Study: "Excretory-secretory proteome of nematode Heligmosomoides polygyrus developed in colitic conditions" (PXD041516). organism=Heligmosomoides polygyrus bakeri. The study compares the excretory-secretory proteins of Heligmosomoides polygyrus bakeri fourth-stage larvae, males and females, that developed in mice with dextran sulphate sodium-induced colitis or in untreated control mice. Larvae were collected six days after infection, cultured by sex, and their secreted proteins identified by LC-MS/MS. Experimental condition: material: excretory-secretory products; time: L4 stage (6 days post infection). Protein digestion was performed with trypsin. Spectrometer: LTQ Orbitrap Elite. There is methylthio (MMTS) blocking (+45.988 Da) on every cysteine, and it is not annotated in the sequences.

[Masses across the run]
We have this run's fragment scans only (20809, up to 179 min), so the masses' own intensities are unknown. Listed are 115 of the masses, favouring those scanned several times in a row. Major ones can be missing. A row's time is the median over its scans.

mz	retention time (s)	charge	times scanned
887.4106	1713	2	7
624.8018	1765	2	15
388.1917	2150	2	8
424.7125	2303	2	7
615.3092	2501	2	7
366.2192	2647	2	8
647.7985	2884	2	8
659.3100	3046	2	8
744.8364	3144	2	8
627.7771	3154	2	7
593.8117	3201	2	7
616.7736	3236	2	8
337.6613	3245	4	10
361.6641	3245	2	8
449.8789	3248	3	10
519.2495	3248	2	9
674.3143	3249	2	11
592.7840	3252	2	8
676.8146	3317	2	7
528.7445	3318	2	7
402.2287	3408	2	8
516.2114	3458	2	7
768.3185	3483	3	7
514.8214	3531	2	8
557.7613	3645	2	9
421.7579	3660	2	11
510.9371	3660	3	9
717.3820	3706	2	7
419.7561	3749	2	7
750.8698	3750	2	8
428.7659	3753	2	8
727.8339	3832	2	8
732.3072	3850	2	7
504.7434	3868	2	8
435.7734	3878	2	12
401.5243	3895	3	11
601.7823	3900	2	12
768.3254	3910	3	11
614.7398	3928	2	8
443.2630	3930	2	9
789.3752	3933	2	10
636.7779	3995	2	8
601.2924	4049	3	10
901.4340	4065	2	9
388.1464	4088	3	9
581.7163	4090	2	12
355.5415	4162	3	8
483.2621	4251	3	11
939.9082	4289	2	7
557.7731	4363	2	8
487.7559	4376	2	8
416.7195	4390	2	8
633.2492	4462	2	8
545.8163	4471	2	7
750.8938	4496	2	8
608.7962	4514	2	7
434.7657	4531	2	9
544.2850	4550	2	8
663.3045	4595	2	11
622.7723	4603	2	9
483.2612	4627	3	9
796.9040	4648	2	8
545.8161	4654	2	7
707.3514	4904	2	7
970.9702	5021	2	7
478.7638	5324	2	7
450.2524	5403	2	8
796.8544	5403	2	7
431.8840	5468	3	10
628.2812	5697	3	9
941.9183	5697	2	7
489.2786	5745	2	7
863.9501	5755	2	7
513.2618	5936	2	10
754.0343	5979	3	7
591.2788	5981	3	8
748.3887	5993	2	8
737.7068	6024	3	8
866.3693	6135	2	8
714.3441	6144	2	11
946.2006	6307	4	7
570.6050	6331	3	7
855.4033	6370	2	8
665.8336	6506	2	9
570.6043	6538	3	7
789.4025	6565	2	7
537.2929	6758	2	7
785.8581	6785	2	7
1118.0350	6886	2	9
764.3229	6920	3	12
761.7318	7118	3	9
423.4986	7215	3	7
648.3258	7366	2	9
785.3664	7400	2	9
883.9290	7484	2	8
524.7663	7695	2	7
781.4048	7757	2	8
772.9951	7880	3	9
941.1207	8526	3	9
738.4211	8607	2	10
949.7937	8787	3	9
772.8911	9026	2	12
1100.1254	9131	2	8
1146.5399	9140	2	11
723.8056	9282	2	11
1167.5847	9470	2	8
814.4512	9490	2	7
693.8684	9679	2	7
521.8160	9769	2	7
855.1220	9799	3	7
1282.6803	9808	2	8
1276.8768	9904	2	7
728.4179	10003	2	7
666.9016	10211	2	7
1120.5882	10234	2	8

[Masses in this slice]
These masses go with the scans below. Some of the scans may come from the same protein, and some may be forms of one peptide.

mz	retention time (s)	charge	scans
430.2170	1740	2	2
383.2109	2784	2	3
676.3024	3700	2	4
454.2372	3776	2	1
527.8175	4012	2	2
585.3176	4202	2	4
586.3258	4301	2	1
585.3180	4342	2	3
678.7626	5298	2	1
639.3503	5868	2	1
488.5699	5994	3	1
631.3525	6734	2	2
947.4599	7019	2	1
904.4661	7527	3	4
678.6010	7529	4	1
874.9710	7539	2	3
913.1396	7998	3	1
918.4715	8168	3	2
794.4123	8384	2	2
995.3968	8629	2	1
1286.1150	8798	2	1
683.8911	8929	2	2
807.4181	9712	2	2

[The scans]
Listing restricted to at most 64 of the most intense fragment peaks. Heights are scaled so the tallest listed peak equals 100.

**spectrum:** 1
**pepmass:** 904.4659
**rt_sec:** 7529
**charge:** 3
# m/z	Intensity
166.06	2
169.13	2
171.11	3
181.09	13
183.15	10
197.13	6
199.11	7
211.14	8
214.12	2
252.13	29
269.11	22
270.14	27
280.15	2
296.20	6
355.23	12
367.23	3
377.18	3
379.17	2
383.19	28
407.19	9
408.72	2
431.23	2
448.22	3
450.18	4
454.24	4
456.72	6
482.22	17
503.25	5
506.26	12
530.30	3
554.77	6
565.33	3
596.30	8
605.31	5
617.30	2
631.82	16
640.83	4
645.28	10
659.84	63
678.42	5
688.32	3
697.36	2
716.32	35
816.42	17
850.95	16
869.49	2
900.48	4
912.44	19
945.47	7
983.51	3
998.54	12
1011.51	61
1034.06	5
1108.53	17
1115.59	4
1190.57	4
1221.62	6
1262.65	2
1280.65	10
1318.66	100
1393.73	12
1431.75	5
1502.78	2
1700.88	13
Peaks accounted for: 450.18 y4, 816.42 y7 +PLR, 408.72 y7^2, 945.47 y8 +E, 1108.53 y9 +Y, 1221.62 y10 +I, 1318.66 y11 +P, 659.84 y11^2, 1431.75 y12 +I, 1502.78 y13 +A, 1700.88 y15 +PT, 850.95 y15^2, 900.48 y16^2 +V, 998.54 y18^2 +PV, 1034.06 y19^2 +A, 1115.59 y20^2 +Y, 269.11 b2 +MH, 645.28 b5 +NVY, 716.32 b6 +A, 407.19 b7^2 +P, 912.44 b8 +V, 456.72 b8^2, 1011.51 b9 +V, 506.26 b9^2, 605.31 b11^2 +PT, 1280.65 b12 +A, 640.83 b12^2, 1393.73 b13 +I, 697.36 b13^2, 596.30 b11-18^2, 1262.65 b12-18, 631.82 b12-18^2, 688.32 a6, 983.51 a9, 171.11 int(PT-28), 183.15 int(IP-28), 197.13 int(PV), 199.11 int(PT), 211.14 int(IP), 214.12 int(NV), 296.20 int(PVV), 367.23 int(APVV), 377.18 int(NVY), 431.23 int(VYAP), 448.22 int(NVYA), 503.25 int(PIYE), 565.33 int(PVVPTA)
Plausible peptides:
- MHNVYAPVVPTAIPIYEPLRPGCK, 0.99

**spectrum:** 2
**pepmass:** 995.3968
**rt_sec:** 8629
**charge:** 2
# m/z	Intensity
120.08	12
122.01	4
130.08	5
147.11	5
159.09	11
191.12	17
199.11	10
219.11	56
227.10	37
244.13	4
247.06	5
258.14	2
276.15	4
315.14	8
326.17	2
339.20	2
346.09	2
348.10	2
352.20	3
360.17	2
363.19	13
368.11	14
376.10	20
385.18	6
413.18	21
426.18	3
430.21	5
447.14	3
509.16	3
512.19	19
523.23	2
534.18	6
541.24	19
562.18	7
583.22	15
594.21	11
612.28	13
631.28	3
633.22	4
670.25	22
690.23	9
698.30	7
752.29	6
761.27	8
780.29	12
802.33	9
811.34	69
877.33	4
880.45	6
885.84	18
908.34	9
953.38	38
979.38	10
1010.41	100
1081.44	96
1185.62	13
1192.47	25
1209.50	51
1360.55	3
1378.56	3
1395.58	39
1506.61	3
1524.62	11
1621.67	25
Peaks accounted for: 147.11 y1 +K, 276.15 y2 +E, 363.19 y3 +S, 512.19 y4 +C, 583.22 y5 +A, 670.25 y6 +S, 953.38 y8 +PW, 1010.41 y9 +G, 1081.44 y10 +A, 1209.50 y11 +Q, 1395.58 y12 +W, 698.30 y12^2, 1524.62 y13 +E, 1621.67 y14 +P, 811.34 y14^2, 885.84 y15^2 +C, 219.11 b2 +FA, 368.11 b3 +C, 594.21 b5 +PE, 780.29 b6 +W, 908.34 b7 +Q, 979.38 b8 +A, 258.14 y2-18, 1192.47 y11-17, 1378.56 y12-17, 1506.61 y13-18, 802.33 y14-18^2, 877.33 y15-17^2, 191.12 a2, 752.29 a6, 199.11 int(PE-28), 227.10 int(PE), 247.06 int(CP), 315.14 int(WQ), 376.10 int(CPE), 413.18 int(PEW), 447.14 int(ACPE), 541.24 int(PEWQ), 562.18 int(CPEW), 612.28 int(PEWQA), 120.08 imm. F, 159.09 imm. W
Plausible peptides:
- FACPEWQAGPWSACSEK picked at isotope +1, 0.99

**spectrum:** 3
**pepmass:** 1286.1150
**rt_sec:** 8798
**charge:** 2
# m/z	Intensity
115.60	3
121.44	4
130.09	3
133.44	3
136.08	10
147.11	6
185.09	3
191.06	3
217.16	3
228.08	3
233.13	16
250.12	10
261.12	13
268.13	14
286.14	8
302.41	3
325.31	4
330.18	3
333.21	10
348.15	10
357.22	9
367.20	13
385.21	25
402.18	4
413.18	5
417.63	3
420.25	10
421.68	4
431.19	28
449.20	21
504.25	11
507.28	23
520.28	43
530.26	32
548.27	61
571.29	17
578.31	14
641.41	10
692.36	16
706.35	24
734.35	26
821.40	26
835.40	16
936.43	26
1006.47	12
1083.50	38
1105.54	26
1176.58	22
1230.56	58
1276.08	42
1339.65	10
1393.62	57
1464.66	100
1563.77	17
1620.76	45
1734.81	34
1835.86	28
Peaks accounted for: 147.11 y1 +K, 333.21 y3 +SV, 420.25 y4 +S, 507.28 y5 +S, 578.31 y6 +A, 692.36 y7 +N, 821.40 y8 +E, 936.43 y9 +D, 1083.50 y10 +F, 1230.56 y11 +F, 1393.62 y12 +Y, 1464.66 y13 +A, 1620.76 y15 +GV, 1734.81 y16 +N, 1835.86 y17 +T, 261.12 b2 +YP, 348.15 b3 +S, 449.20 b4 +T, 548.27 b5 +V, 734.35 b6 +W, 835.40 b7 +T, 1006.47 b9 +NG, 1105.54 b10 +V, 1176.58 b11 +A, 1339.65 b12 +Y, 130.09 y1-17, 431.19 b4-18, 530.26 b5-18, 233.13 a2, 520.28 a5, 1276.08 prec-18^2, 185.09 int(PS), 268.13 int(PST-18), 286.14 int(PST), 385.21 int(PSTV), 402.18 int(WTN), 571.29 int(PSTVW), 136.08 imm. Y
Plausible peptides:
- YPSTVWTNGVAYFFDENASSSVK picked at isotope +2, 0.90

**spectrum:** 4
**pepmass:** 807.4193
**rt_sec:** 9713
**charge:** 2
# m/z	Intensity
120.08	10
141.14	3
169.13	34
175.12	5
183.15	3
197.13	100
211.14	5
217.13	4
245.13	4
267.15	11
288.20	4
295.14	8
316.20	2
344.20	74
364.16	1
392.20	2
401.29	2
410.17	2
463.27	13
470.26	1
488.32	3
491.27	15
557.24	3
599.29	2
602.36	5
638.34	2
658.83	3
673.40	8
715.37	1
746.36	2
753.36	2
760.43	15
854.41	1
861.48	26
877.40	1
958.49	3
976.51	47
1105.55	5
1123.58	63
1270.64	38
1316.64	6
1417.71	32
Peaks accounted for: 175.12 y1 +R, 288.20 y2 +L, 401.29 y3 +L, 488.32 y4 +S, 602.36 y5 +N, 673.40 y6 +A, 760.43 y7 +S, 861.48 y8 +T, 976.51 y9 +D, 1123.58 y10 +F, 1270.64 y11 +F, 1417.71 y12 +F, 197.13 b2 +[Delta:H(2)C(2)]-VA, 344.20 b3 +F, 491.27 b4 +F, 638.34 b5 +F, 753.36 b6 +D, 854.41 b7 +T, 958.49 y9-18, 169.13 a2, 316.20 a3, 463.27 a4, 267.15 int(FF-28), 295.14 int(FF), 410.17 int(FFD), 557.24 int(FFFD), 120.08 imm. F
Plausible peptides:
- [Delta:H(2)C(2)]-VAFFFDTSANSLLR, 0.85

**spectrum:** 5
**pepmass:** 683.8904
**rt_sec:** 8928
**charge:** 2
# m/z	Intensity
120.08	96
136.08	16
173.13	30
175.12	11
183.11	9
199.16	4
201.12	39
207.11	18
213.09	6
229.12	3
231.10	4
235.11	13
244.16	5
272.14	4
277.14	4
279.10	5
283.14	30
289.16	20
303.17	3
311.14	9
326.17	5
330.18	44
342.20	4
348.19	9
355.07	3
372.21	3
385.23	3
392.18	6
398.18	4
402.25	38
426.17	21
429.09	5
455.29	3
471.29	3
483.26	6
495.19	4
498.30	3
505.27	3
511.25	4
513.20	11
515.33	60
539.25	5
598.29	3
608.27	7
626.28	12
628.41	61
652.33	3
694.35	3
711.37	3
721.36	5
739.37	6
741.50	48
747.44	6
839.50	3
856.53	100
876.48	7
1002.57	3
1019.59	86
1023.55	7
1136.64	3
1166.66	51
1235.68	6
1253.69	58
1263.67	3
Peaks accounted for: 175.12 y1 +R, 289.16 y2 +N, 402.25 y3 +L, 515.33 y4 +L, 628.41 y5 +L, 741.50 y6 +L, 856.53 y7 +D, 1019.59 y8 +Y, 1166.66 y9 +F, 1253.69 y10 +S, 201.12 b2 +IS, 348.19 b3 +F, 511.25 b4 +Y, 626.28 b5 +D, 739.37 b6 +L, 272.14 y2-17, 498.30 y4-17, 839.50 y7-17, 1002.57 y8-17, 1235.68 y10-18, 183.11 b2-18, 330.18 b3-18, 608.27 b5-18, 721.36 b6-18, 173.13 a2, 483.26 a4, 598.29 a5, 711.37 a6, 207.11 int(SF-28), 229.12 int(DL), 235.11 int(SF), 283.14 int(FY-28), 311.14 int(FY), 342.20 int(DLL), 392.18 int(YDL), 426.17 int(FYD), 455.29 int(DLLL), 505.27 int(YDLL), 513.20 int(SFYD), 539.25 int(FYDL), 120.08 imm. F, 136.08 imm. Y
Plausible peptides:
- ISFYDLLLLNR, 0.99

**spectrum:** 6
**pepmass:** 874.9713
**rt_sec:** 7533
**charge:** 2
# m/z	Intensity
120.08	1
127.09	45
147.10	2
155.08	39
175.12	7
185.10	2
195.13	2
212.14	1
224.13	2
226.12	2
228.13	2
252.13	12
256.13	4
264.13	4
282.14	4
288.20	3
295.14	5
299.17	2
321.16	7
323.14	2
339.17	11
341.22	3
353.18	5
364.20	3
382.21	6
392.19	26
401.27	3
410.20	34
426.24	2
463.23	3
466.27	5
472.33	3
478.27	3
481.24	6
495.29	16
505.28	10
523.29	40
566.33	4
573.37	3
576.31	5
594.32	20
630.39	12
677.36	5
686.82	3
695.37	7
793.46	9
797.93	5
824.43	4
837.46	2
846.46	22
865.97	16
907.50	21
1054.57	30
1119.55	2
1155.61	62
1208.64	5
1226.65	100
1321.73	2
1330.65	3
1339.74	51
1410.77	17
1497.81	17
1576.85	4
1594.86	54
Peaks accounted for: 175.12 y1 +R, 288.20 y2 +I, 472.33 y4 +AL, 573.37 y5 +T, 630.39 y6 +G, 793.46 y7 +Y, 907.50 y8 +N, 1054.57 y9 +F, 1155.61 y10 +T, 1226.65 y11 +A, 1339.74 y12 +I, 1410.77 y13 +A, 1497.81 y14 +S, 1594.86 y15 +P, 797.93 y15^2, 846.46 y16^2 +P, 155.08 b2 +GP, 252.13 b3 +P, 339.17 b4 +S, 410.20 b5 +A, 523.29 b6 +I, 594.32 b7 +A, 695.37 b8 +T, 1119.55 b11 +FNY, 1208.64 y11-18, 1321.73 y12-18, 1576.85 y15-18, 837.46 y16-18^2, 321.16 b4-18, 392.19 b5-18, 505.28 b6-18, 576.31 b7-18, 677.36 b8-18, 824.43 b9-18, 1330.65 b14-18, 127.09 a2, 382.21 a5, 495.29 a6, 566.33 a7, 865.97 prec-18^2, 264.13 int(PPS-18), 282.14 int(PPS), 353.18 int(PPSA), 466.27 int(PPSAI), 120.08 imm. F
Plausible peptides:
- GPPSAIATFNYGTALIR, 0.99

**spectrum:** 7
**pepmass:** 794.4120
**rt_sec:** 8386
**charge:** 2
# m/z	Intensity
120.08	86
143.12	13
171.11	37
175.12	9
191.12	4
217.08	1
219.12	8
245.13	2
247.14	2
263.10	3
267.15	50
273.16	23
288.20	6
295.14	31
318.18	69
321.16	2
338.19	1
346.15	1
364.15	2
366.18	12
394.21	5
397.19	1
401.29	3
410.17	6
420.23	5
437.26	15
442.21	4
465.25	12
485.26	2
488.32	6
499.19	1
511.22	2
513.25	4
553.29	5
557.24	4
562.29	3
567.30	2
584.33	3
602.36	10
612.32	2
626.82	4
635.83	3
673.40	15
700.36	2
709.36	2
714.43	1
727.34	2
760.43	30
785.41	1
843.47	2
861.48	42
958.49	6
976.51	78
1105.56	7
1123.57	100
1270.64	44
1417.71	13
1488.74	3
Relative to scan 4, the neutral mass is about 26.01 Da lighter. Shared peaks include that scan's y5, y6, y7, y8, y9, y10, y11 and y12. Moved by the same mass: that scan's b2 to 171.11, b3 to 318.18, b4 to 465.25, b5 to 612.32, b6 to 727.34.
Peaks accounted for: 175.12 y1 +R, 288.20 y2 +L, 401.29 y3 +L, 488.32 y4 +S, 602.36 y5 +N, 673.40 y6 +A, 760.43 y7 +S, 861.48 y8 +T, 976.51 y9 +D, 1123.57 y10 +F, 562.29 y10^2, 1270.64 y11 +F, 635.83 y11^2, 1417.71 y12 +F, 709.36 y12^2, 1488.74 y13 +A, 171.11 b2 +VA, 318.18 b3 +F, 465.25 b4 +F, 612.32 b5 +F, 727.34 b6 +D, 843.47 y8-18, 958.49 y9-18, 1105.56 y10-18, 553.29 y10-18^2, 626.82 y11-18^2, 700.36 y12-18^2, 143.12 a2, 437.26 a4, 584.33 a5, 785.41 prec-18^2, 263.10 int(FD), 267.15 int(FF-28), 295.14 int(FF), 364.15 int(FDT), 366.18 int(AFF), 410.17 int(FFD), 442.21 int(FFF), 511.22 int(FFDT), 513.25 int(AFFF), 557.24 int(FFFD), 120.08 imm. F
Plausible peptides:
- VAFFFDTSANSLLR, 0.99

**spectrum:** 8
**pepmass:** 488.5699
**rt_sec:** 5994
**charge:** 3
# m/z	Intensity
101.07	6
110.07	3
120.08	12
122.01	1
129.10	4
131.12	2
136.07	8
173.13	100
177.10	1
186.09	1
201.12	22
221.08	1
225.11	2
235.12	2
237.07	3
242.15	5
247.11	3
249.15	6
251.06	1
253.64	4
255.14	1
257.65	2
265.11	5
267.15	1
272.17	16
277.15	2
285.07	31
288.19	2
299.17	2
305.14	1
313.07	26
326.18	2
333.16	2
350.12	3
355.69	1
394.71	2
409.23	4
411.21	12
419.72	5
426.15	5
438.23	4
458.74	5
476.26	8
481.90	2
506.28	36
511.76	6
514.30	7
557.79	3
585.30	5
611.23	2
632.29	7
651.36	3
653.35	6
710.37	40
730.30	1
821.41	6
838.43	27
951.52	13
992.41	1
Peaks accounted for: 272.17 y2 +PR, 409.23 y3 +H, 506.28 y4 +P, 253.64 y4^2, 653.35 y5 +F, 710.37 y6 +G, 355.69 y6^2, 838.43 y7 +Q, 419.72 y7^2, 951.52 y8 +L, 476.26 y8^2, 557.79 y9^2 +Y, 632.29 y10^2 +C, 201.12 b2 +TV, 350.12 b3 +C, 255.14 y2-17, 821.41 y7-17, 411.21 y7-17^2, 173.13 a2, 186.09 int(QG), 242.15 int(LQ), 277.15 int(YL), 285.07 int(CY-28), 299.17 int(LQG), 313.07 int(CY), 333.16 int(QGF), 426.15 int(CYL), 101.07 imm. Q, 110.07 imm. H, 120.08 imm. F, 136.07 imm. Y
Plausible peptides:
- TVCYLQGFPHPR, 0.99

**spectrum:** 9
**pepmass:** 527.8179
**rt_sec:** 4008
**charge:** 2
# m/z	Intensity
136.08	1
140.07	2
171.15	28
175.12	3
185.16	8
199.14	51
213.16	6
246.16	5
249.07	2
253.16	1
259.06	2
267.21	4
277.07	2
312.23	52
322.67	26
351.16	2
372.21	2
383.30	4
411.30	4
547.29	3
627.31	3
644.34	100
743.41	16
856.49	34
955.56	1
Peaks accounted for: 175.12 y1 +R, 246.16 y2 +A, 547.29 y5 +TAE, 644.34 y6 +P, 322.67 y6^2, 743.41 y7 +V, 372.21 y7^2, 856.49 y8 +L, 955.56 y9 +V, 199.14 b2 +VV, 312.23 b3 +L, 411.30 b4 +V, 627.31 y6-17, 171.15 a2, 383.30 a4, 185.16 int(VL-28), 213.16 int(VL)
Plausible peptides:
- VVLVPTAEAR, 0.99

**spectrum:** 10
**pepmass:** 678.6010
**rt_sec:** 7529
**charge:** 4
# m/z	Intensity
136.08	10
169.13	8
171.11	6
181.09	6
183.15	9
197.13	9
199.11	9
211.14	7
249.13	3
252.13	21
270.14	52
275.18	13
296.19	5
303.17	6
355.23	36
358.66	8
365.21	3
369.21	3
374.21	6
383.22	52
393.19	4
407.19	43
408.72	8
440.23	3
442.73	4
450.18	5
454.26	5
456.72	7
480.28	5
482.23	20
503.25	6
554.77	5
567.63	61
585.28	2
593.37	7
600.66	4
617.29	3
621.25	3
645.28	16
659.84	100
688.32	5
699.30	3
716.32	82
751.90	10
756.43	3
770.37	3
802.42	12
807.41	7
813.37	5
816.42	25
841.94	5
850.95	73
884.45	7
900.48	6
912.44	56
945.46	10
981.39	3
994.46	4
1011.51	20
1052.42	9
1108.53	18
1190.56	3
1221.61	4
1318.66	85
Same neutral mass as scan 1, at another charge and at about the same time. Recurring here: that scan's y7^2, y8, y9, y10, y11, y11^2, y15^2 and y16^2.
Peaks accounted for: 450.18 y4, 816.42 y7 +PLR, 408.72 y7^2, 945.46 y8 +E, 1108.53 y9 +Y, 554.77 y9^2, 1221.61 y10 +I, 1318.66 y11 +P, 659.84 y11^2, 440.23 y11^3, 751.90 y13^2 +AI, 850.95 y15^2 +PT, 567.63 y15^3, 900.48 y16^2 +V, 600.66 y16^3, 645.28 b5, 716.32 b6 +A, 358.66 b6^2, 813.37 b7 +P, 407.19 b7^2, 912.44 b8 +V, 456.72 b8^2, 1011.51 b9 +V, 841.94 y15-18^2, 617.29 a5, 688.32 a6, 884.45 a8, 171.11 int(PT-28), 197.13 int(PV), 199.11 int(PT), 211.14 int(IP), 270.14 int(PTA), 369.21 int(VPTA), 374.21 int(PIY), 480.28 int(PTAIP), 503.25 int(PIYE), 593.37 int(PTAIPI), 136.08 imm. Y
Plausible peptides:
- MHNVYAPVVPTAIPIYEPLRPGCK, 0.99

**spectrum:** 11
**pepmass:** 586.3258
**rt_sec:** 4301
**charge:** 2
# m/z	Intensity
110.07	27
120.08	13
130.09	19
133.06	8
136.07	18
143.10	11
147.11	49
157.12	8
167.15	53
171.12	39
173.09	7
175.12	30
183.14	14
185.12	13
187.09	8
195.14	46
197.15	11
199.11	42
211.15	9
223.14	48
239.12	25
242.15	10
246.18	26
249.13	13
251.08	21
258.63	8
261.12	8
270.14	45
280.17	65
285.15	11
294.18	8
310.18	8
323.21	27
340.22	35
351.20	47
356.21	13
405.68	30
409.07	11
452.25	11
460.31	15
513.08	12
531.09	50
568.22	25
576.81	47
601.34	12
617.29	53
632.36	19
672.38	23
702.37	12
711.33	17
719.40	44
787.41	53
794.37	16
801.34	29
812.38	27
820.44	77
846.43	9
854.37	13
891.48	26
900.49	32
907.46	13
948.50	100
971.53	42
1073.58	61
Peaks accounted for: 175.12 y1 +R, 787.41 y9, 900.49 y10 +L, 971.53 y11 +A, 199.11 b2 +TP, 270.14 b3 +A, 285.15 y6-17^2, 171.12 a2, 242.15 a3, 576.81 prec-17^2
Plausible peptides:
- TPALGGSGGPSLR picked at isotope +2, 0.45

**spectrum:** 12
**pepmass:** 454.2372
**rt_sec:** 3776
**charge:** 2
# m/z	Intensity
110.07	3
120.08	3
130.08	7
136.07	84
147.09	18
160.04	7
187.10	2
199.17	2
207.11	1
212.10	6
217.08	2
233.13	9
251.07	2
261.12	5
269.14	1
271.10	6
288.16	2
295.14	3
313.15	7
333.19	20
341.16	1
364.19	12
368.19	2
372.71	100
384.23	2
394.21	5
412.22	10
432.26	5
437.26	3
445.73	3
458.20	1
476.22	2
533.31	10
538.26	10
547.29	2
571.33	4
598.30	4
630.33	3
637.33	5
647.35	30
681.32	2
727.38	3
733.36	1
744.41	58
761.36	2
Peaks accounted for: 333.19 y2 +WK, 432.26 y3 +V, 533.31 y4 +T, 647.35 y5 +N, 744.41 y6 +P, 372.71 y6^2, 261.12 b2 +YP, 476.22 b4 +NT, 761.36 b6 +VW, 630.33 y5-17, 727.38 y6-17, 364.19 y6-17^2, 458.20 b4-18, 233.13 a2, 733.36 a6, 445.73 prec-17^2, 212.10 int(PN), 295.14 int(PNT-18), 313.15 int(PNT), 412.22 int(PNTV), 598.30 int(PNTVW), 136.07 imm. Y
Plausible peptides:
- YPNTVWK, 0.99

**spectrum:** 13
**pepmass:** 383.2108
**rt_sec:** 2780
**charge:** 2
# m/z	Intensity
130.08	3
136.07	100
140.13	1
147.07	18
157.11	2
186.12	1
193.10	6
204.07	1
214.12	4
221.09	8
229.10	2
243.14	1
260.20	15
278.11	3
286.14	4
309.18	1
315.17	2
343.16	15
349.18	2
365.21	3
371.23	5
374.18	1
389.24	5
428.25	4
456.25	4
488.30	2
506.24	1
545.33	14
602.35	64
Peaks accounted for: 260.20 y2 +IK, 389.24 y3 +E, 545.33 y5 +GV, 602.35 y6 +G, 221.09 b2 +YG, 278.11 b3 +G, 371.23 y3-18, 193.10 a2, 214.12 int(GGV), 286.14 int(GVE), 343.16 int(GGVE), 136.07 imm. Y
Plausible peptides:
- YGGVEIK, 0.99

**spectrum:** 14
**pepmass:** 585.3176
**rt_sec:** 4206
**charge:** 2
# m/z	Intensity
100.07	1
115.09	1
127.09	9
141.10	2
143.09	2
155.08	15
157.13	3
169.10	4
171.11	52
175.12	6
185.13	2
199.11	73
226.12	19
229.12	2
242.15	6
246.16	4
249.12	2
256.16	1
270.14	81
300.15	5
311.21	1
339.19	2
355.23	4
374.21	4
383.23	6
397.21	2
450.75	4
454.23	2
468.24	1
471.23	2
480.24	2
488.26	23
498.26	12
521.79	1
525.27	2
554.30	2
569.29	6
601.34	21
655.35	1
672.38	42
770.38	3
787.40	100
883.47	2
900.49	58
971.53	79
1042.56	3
Peaks accounted for: 175.12 y1 +R, 787.40 y9, 900.49 y10 +L, 450.75 y10^2, 971.53 y11 +A, 199.11 b2 +TP, 270.14 b3 +A, 383.23 b4 +L, 655.35 y7-18, 770.38 y9-17, 883.47 y10-17, 171.11 a2, 242.15 a3, 355.23 a4, 127.09 int(GP-28), 141.10 int(PA-28), 155.08 int(GP), 157.13 int(AL-28), 169.10 int(PA), 185.13 int(AL)
Plausible peptides:
- TPALGGSGGPSLR, 0.80

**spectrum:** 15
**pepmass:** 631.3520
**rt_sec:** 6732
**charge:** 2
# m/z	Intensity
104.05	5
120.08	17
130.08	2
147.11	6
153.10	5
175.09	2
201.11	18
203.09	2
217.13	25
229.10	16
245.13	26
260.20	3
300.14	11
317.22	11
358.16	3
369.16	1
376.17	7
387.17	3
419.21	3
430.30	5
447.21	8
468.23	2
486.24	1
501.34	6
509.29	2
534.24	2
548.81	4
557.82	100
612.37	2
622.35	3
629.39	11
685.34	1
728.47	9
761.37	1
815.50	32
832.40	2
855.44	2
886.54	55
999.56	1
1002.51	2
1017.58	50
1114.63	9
Peaks accounted for: 147.11 y1 +K, 260.20 y2 +L, 317.22 y3 +G, 430.30 y4 +L, 501.34 y5 +A, 629.39 y6 +Q, 728.47 y7 +V, 815.50 y8 +S, 886.54 y9 +A, 1017.58 y10 +M, 509.29 y10^2, 1114.63 y11 +P, 557.82 y11^2, 245.13 b2 +FP, 376.17 b3 +M, 447.21 b4 +A, 761.37 b7 +SVQ, 832.40 b8 +A, 1002.51 b10 +LG, 612.37 y6-17, 999.56 y10-18, 548.81 y11-18^2, 358.16 b3-18, 217.13 a2, 419.21 a4, 622.35 prec-18^2, 201.11 int(PM-28), 203.09 int(MA), 229.10 int(PM), 300.14 int(PMA), 387.17 int(PMAS), 486.24 int(PMASV), 104.05 imm. M, 120.08 imm. F
Plausible peptides:
- FPMASVQALGLK, 0.99

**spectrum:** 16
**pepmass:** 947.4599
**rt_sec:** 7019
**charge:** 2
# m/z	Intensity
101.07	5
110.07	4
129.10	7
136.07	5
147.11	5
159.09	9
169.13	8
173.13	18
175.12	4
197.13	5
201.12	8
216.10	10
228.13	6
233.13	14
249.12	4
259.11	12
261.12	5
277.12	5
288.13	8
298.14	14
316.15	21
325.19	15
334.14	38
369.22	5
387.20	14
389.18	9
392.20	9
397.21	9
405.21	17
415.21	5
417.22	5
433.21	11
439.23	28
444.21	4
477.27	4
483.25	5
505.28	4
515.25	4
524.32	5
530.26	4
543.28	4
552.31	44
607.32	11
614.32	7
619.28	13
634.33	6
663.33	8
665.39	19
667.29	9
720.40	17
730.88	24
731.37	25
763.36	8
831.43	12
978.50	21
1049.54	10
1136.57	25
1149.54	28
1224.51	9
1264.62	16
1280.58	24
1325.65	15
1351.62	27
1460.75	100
Peaks accounted for: 147.11 y1 +K, 392.20 y3 +NM, 505.28 y4 +I, 634.33 y5 +E, 763.36 y6 +E, 1149.54 y10, 1280.58 y11 +M, 1351.62 y12 +A, 316.15 b3 +VDT, 415.21 b4 +V, 543.28 b5 +Q, 614.32 b6 +A, 129.10 y1-18, 261.12 y2-17, 298.14 b3-18, 397.21 b4-18, 444.21 int(DTVQ), 101.07 imm. Q
Plausible peptides:
- VDTVQAMGDTIEEINMK, 0.90

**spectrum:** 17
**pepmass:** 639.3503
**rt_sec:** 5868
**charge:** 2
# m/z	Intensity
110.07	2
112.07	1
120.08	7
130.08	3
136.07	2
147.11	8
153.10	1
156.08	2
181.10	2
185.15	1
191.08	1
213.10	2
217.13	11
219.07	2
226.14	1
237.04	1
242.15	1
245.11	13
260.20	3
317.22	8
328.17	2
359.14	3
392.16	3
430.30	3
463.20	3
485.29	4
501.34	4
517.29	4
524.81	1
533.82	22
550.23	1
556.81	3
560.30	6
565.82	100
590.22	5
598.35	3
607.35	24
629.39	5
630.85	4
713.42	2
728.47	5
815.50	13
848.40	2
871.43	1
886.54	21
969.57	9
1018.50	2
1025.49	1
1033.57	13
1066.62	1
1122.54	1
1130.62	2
Against scan 15, this peptide measures about 16.00 Da heavier. The peaks in common include scan 15's y2, y3, y4, y5, y6, y7, y8 and y9. Moved by the same mass: scan 15's b3 to 392.16, b4 to 463.20, b8 to 848.40, b10 to 1018.50, y10 to 1033.57.
Peaks accounted for: 260.20 y2 +LK, 317.22 y3 +G, 430.30 y4 +L, 501.34 y5 +A, 629.39 y6 +Q, 728.47 y7 +V, 815.50 y8 +S, 886.54 y9 +A, 1033.57 y10 +M[Oxidation], 517.29 y10^2, 1130.62 y11 +P, 565.82 y11^2, 392.16 b3 +FPM[Oxidation], 463.20 b4 +A, 550.23 b5 +S, 848.40 b8 +VQA, 1018.50 b10 +LG, 969.57 y10-64, 485.29 y10-64^2, 1066.62 y11-64, 533.82 y11-64^2, 556.81 y11-18^2, 328.17 b3-64, 217.13 a2, 607.35 prec-64^2, 242.15 int(ALG), 120.08 imm. F
Plausible peptides:
- FPM[Oxidation]ASVQALGLK, 0.99

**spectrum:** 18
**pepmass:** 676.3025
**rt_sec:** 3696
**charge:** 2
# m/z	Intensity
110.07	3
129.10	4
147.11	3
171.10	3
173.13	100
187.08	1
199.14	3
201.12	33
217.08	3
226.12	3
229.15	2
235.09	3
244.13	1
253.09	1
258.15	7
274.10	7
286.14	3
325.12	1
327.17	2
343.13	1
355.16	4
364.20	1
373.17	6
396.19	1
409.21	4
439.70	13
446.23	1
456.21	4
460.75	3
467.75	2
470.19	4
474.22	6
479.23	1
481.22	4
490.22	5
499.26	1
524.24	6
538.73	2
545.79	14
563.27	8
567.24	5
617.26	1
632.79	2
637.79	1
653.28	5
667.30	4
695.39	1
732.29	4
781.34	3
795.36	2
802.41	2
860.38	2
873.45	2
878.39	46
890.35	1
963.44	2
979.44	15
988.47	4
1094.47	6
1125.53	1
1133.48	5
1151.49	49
Peaks accounted for: 147.11 y1 +K, 409.21 y3 +FD, 524.24 y4 +D, 653.28 y5 +E, 781.34 y6 +Q, 878.39 y7 +P, 439.70 y7^2, 979.44 y8 +T, 490.22 y8^2, 1094.47 y9 +D, 1151.49 y10 +G, 632.79 y11^2 +L, 201.12 b2 +SL, 258.15 b3 +G, 373.17 b4 +D, 474.22 b5 +T, 244.13 y2-18, 860.38 y7-18, 481.22 y8-18^2, 538.73 y9-18^2, 1133.48 y10-18, 567.24 y10-18^2, 355.16 b4-18, 456.21 b5-18, 173.13 a2, 446.23 a5, 667.30 prec-18^2, 217.08 int(DT), 226.12 int(PQ), 274.10 int(GDT), 327.17 int(TPQ), 470.19 int(PQED), 732.29 int(PQEDFD)
Plausible peptides:
- SLGDTPQEDFDK, 0.99

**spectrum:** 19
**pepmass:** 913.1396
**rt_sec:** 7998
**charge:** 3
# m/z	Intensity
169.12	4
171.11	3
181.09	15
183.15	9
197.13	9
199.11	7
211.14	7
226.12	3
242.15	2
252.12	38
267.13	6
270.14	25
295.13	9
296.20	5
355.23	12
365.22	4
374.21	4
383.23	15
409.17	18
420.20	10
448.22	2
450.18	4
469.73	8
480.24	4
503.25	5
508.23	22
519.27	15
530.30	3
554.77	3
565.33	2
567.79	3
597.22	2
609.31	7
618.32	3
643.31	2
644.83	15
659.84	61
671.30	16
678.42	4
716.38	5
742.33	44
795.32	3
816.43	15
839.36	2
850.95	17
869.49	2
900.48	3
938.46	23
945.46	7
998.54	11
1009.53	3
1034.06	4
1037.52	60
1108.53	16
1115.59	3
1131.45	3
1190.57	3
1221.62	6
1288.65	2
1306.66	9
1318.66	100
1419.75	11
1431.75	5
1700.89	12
Compared with scan 1, this peptide measures about 26.02 Da heavier. The peaks in common include scan 1's y11^2, y12, y15, y15^2, y16^2, y18^2, y19^2 and y20^2. Shifted by that mass, divided by the ion's charge: scan 1's b5 to 671.30, b6 to 742.33, b7^2 to 420.20, b8 to 938.46, b8^2 to 469.73.
Peaks accounted for: 450.18 y4, 816.43 y7 +PLR, 945.46 y8 +E, 1108.53 y9 +Y, 554.77 y9^2, 1221.62 y10 +I, 1318.66 y11 +P, 659.84 y11^2, 1431.75 y12 +I, 716.38 y12^2, 1700.89 y15 +PTA, 850.95 y15^2, 900.48 y16^2 +V, 998.54 y18^2 +PV, 1034.06 y19^2 +A, 1115.59 y20^2 +Y, 409.17 b3 +[Delta:H(2)C(2)]-MHN, 508.23 b4 +V, 671.30 b5 +Y, 742.33 b6 +A, 420.20 b7^2 +P, 938.46 b8 +V, 469.73 b8^2, 1037.52 b9 +V, 519.27 b9^2, 567.79 b10^2 +P, 618.32 b11^2 +T, 1306.66 b12 +A, 1419.75 b13 +I, 295.13 y5-17^2, 609.31 b11-18^2, 1288.65 b12-18, 644.83 b12-18^2, 267.13 a2, 480.24 a4, 643.31 a5, 1009.53 a9, 183.15 int(IP-28), 199.11 int(PT), 211.14 int(IP), 270.14 int(PTA), 296.20 int(PVV), 374.21 int(PIY), 383.23 int(PTAI), 448.22 int(NVYA), 503.25 int(PIYE), 565.33 int(PVVPTA)
Plausible peptides:
- [Delta:H(2)C(2)]-MHNVYAPVVPTAIPIYEPLRPGCK, 0.70

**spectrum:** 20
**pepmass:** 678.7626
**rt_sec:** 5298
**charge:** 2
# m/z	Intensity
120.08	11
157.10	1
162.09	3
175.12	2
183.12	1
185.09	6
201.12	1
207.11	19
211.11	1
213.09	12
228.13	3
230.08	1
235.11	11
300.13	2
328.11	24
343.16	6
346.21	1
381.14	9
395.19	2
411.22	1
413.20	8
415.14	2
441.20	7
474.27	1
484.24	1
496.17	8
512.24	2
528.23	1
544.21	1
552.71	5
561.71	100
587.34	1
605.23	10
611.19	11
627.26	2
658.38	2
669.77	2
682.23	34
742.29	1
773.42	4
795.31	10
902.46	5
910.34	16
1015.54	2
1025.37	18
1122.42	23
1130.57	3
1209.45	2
Peaks accounted for: 175.12 y1 +R, 381.14 y3 +GC, 496.17 y4 +D, 611.19 y5 +D, 682.23 y6 +A, 795.31 y7 +I, 910.34 y8 +D, 1025.37 y9 +D, 1122.42 y10 +P, 561.71 y10^2, 1209.45 y11 +S, 605.23 y11^2, 235.11 b2 +FS, 552.71 y10-18^2, 544.21 b5-18, 207.11 a2, 157.10 int(SP-28), 185.09 int(SP), 213.09 int(PD), 328.11 int(PDD), 415.14 int(SPDD), 441.20 int(PDDI), 512.24 int(PDDIA), 627.26 int(PDDIAD), 120.08 imm. F
Plausible peptides:
- FSPDDIADDGCR, 0.99
Likely also present: LNDLEDALQQAK, 2+, precursor 679.35. Ions: 228.13 b2, 343.16 b3, 346.21 y3, 474.27 y4, 773.42 y7, 902.46 y8, 1015.54 y9, 1130.57 y10

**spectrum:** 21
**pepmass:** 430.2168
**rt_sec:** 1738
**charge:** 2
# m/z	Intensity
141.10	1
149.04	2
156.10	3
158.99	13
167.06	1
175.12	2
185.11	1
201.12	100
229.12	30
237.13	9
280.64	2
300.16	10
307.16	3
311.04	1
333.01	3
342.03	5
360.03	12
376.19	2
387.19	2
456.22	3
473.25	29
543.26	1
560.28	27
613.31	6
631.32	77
Peaks accounted for: 175.12 y1 +R, 560.28 y4 +QEQ, 280.64 y4^2, 631.32 y5 +A, 229.12 b2 +VE, 300.16 b3 +A, 543.26 y4-17, 613.31 y5-18, 307.16 y5-18^2, 201.12 a2
Plausible peptides:
- VEAQEQR, 0.30

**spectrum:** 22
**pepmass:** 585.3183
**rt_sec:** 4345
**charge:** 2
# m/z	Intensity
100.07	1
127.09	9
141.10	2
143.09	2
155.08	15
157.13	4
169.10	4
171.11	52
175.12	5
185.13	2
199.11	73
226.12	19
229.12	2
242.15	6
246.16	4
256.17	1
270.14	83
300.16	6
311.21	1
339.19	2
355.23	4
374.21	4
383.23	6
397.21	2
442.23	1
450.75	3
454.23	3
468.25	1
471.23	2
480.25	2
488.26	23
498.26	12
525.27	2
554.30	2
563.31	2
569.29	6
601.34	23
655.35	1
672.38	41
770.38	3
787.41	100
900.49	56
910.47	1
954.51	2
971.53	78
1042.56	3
Peaks accounted for: 175.12 y1 +R, 787.41 y9, 900.49 y10 +L, 450.75 y10^2, 971.53 y11 +A, 199.11 b2 +TP, 270.14 b3 +A, 383.23 b4 +L, 655.35 y7-18, 770.38 y9-17, 442.23 y10-17^2, 954.51 y11-17, 171.11 a2, 242.15 a3, 355.23 a4, 127.09 int(GP-28), 141.10 int(PA-28), 155.08 int(GP), 157.13 int(AL-28), 169.10 int(PA), 185.13 int(AL)
Plausible peptides:
- TPALGGSGGPSLR, 0.75

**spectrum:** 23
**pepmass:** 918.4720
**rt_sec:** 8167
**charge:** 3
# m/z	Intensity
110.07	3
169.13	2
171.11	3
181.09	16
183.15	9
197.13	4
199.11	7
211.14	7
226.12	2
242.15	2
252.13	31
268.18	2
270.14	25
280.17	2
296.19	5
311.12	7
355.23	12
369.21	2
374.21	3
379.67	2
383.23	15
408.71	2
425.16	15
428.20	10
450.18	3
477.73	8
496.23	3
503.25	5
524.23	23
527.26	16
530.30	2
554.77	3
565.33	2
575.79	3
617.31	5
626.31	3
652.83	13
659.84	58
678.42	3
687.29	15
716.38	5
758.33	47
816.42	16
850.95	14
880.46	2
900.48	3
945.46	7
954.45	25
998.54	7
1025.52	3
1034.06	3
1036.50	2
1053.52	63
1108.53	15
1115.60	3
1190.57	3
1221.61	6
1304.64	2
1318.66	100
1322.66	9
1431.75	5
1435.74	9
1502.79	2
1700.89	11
Against scan 1, the neutral mass is about 42.02 Da heavier. Shared peaks include that scan's y12, y13, y15, y15^2, y16^2, y18^2, y19^2 and y20^2. Shifted by that mass, divided by the ion's charge: that scan's b2 to 311.12, b5 to 687.29, b6 to 758.33, b7^2 to 428.20, b8 to 954.45.
Peaks accounted for: 450.18 y4, 816.42 y7 +PLR, 408.71 y7^2, 945.46 y8 +E, 1108.53 y9 +Y, 554.77 y9^2, 1221.61 y10 +I, 1318.66 y11 +P, 659.84 y11^2, 1431.75 y12 +I, 716.38 y12^2, 1502.79 y13 +A, 1700.89 y15 +PT, 850.95 y15^2, 900.48 y16^2 +V, 998.54 y18^2 +PV, 1034.06 y19^2 +A, 1115.60 y20^2 +Y, 311.12 b2 +[Acetyl]-MH, 425.16 b3 +N, 524.23 b4 +V, 687.29 b5 +Y, 758.33 b6 +A, 379.67 b6^2, 428.20 b7^2 +P, 954.45 b8 +V, 477.73 b8^2, 1053.52 b9 +V, 527.26 b9^2, 575.79 b10^2 +P, 626.31 b11^2 +T, 1322.66 b12 +A, 1435.74 b13 +I, 1036.50 b9-17, 617.31 b11-18^2, 1304.64 b12-18, 652.83 b12-18^2, 496.23 a4, 1025.52 a9, 171.11 int(PT-28), 183.15 int(IP-28), 197.13 int(PV), 199.11 int(PT), 211.14 int(IP), 252.13 int(PTA-18), 270.14 int(PTA), 369.21 int(VPTA), 374.21 int(PIY), 383.23 int(PTAI), 503.25 int(PIYE), 565.33 int(PVVPTA), 110.07 imm. H
Plausible peptides:
- [Acetyl]-MHNVYAPVVPTAIPIYEPLRPGCK, 0.99

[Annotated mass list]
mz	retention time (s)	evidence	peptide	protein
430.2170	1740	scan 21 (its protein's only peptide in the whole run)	VEAQEQR (only a guess)	DDE Tnp4 domain-containing protein (A0A183FBI7), if the peptide is right (rests on one peptide)
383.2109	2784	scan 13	YGGVEIK	ZnMc domain-containing protein (A0A183GBA5)
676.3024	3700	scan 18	SLGDTPQEDFDK	ZnMc domain-containing protein (A0A183GBA5)
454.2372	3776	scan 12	YPNTVWK	ZnMc domain-containing protein (A0A183GBA5)
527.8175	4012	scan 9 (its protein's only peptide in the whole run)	VVLVPTAEAR	Galectin (A0A183GQ70) (rests on one peptide)
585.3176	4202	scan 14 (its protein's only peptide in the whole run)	TPALGGSGGPSLR (uncertain)	AC_N domain-containing protein (A0A3P8BBH7), if the peptide is right (rests on one peptide)
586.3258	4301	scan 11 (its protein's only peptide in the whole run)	TPALGGSGGPSLR picked at isotope +2 (only a guess)	AC_N domain-containing protein (A0A3P8BBH7), if the peptide is right (rests on one peptide)
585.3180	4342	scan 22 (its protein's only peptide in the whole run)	TPALGGSGGPSLR (uncertain)	AC_N domain-containing protein (A0A3P8BBH7), if the peptide is right (rests on one peptide)
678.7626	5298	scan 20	FSPDDIADDGCR	ZnMc domain-containing protein (A0A183GBA5)
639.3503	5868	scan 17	FPM[Oxidation]ASVQALGLK	Galectin (A0A183FUQ2)
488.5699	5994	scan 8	TVCYLQGFPHPR	ZnMc domain-containing protein (A0A183GBA5)
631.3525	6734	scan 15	FPMASVQALGLK	Galectin (A0A183FUQ2)
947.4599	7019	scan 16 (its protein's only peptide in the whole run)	VDTVQAMGDTIEEINMK	Zinc metalloproteinase (A0A183FJU9) (rests on one peptide)
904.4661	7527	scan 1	MHNVYAPVVPTAIPIYEPLRPGCK	Galectin (A0A183FUQ2)
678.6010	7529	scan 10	MHNVYAPVVPTAIPIYEPLRPGCK	Galectin (A0A183FUQ2)
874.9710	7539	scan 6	GPPSAIATFNYGTALIR	Mitochondrial fission 1 protein (A0A183FKK2)
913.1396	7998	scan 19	[Delta:H(2)C(2)]-MHNVYAPVVPTAIPIYEPLRPGCK (uncertain)	Galectin (A0A183FUQ2), if the peptide is right
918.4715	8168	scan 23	[Acetyl]-MHNVYAPVVPTAIPIYEPLRPGCK	Galectin (A0A183FUQ2)
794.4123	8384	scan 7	VAFFFDTSANSLLR	ZnMc domain-containing protein (A0A183GBA5)
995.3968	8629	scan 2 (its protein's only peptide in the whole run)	FACPEWQAGPWSACSEK picked at isotope +1	ADAM_spacer1 domain-containing protein (A0A8L8JEW4) (rests on one peptide)
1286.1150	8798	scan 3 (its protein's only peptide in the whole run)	YPSTVWTNGVAYFFDENASSSVK picked at isotope +2	Zinc metalloproteinase (A0A183FJU9) (rests on one peptide)
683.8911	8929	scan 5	ISFYDLLLLNR	ZnMc domain-containing protein (A0A183GBA5)
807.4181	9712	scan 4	[Delta:H(2)C(2)]-VAFFFDTSANSLLR	ZnMc domain-containing protein (A0A183GBA5)

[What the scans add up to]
- Scans 1, 10, 15, 17 and 23: 2 peptides of Galectin (HPBE_LOCUS11953, A0A183FUQ2). These scans cover residues 1-24 and 116-127 of its 151 residues. Scan 19 may belong here too.
- Scans 3 and 16: 2 peptides of Zinc metalloproteinase (HPBE_LOCUS7336, A0A183FJU9). These scans cover residues 86-102 and 146-168 of its 489 residues.
- Scans 4, 5, 7, 8, 12, 13, 18 and 20: 7 peptides of ZnMc domain-containing protein (HPBE_LOCUS19365, A0A183GBA5). These scans cover residues 17-23, 27-40, 166-176, 209-220, 264-275 and 295-313 of its 396 residues.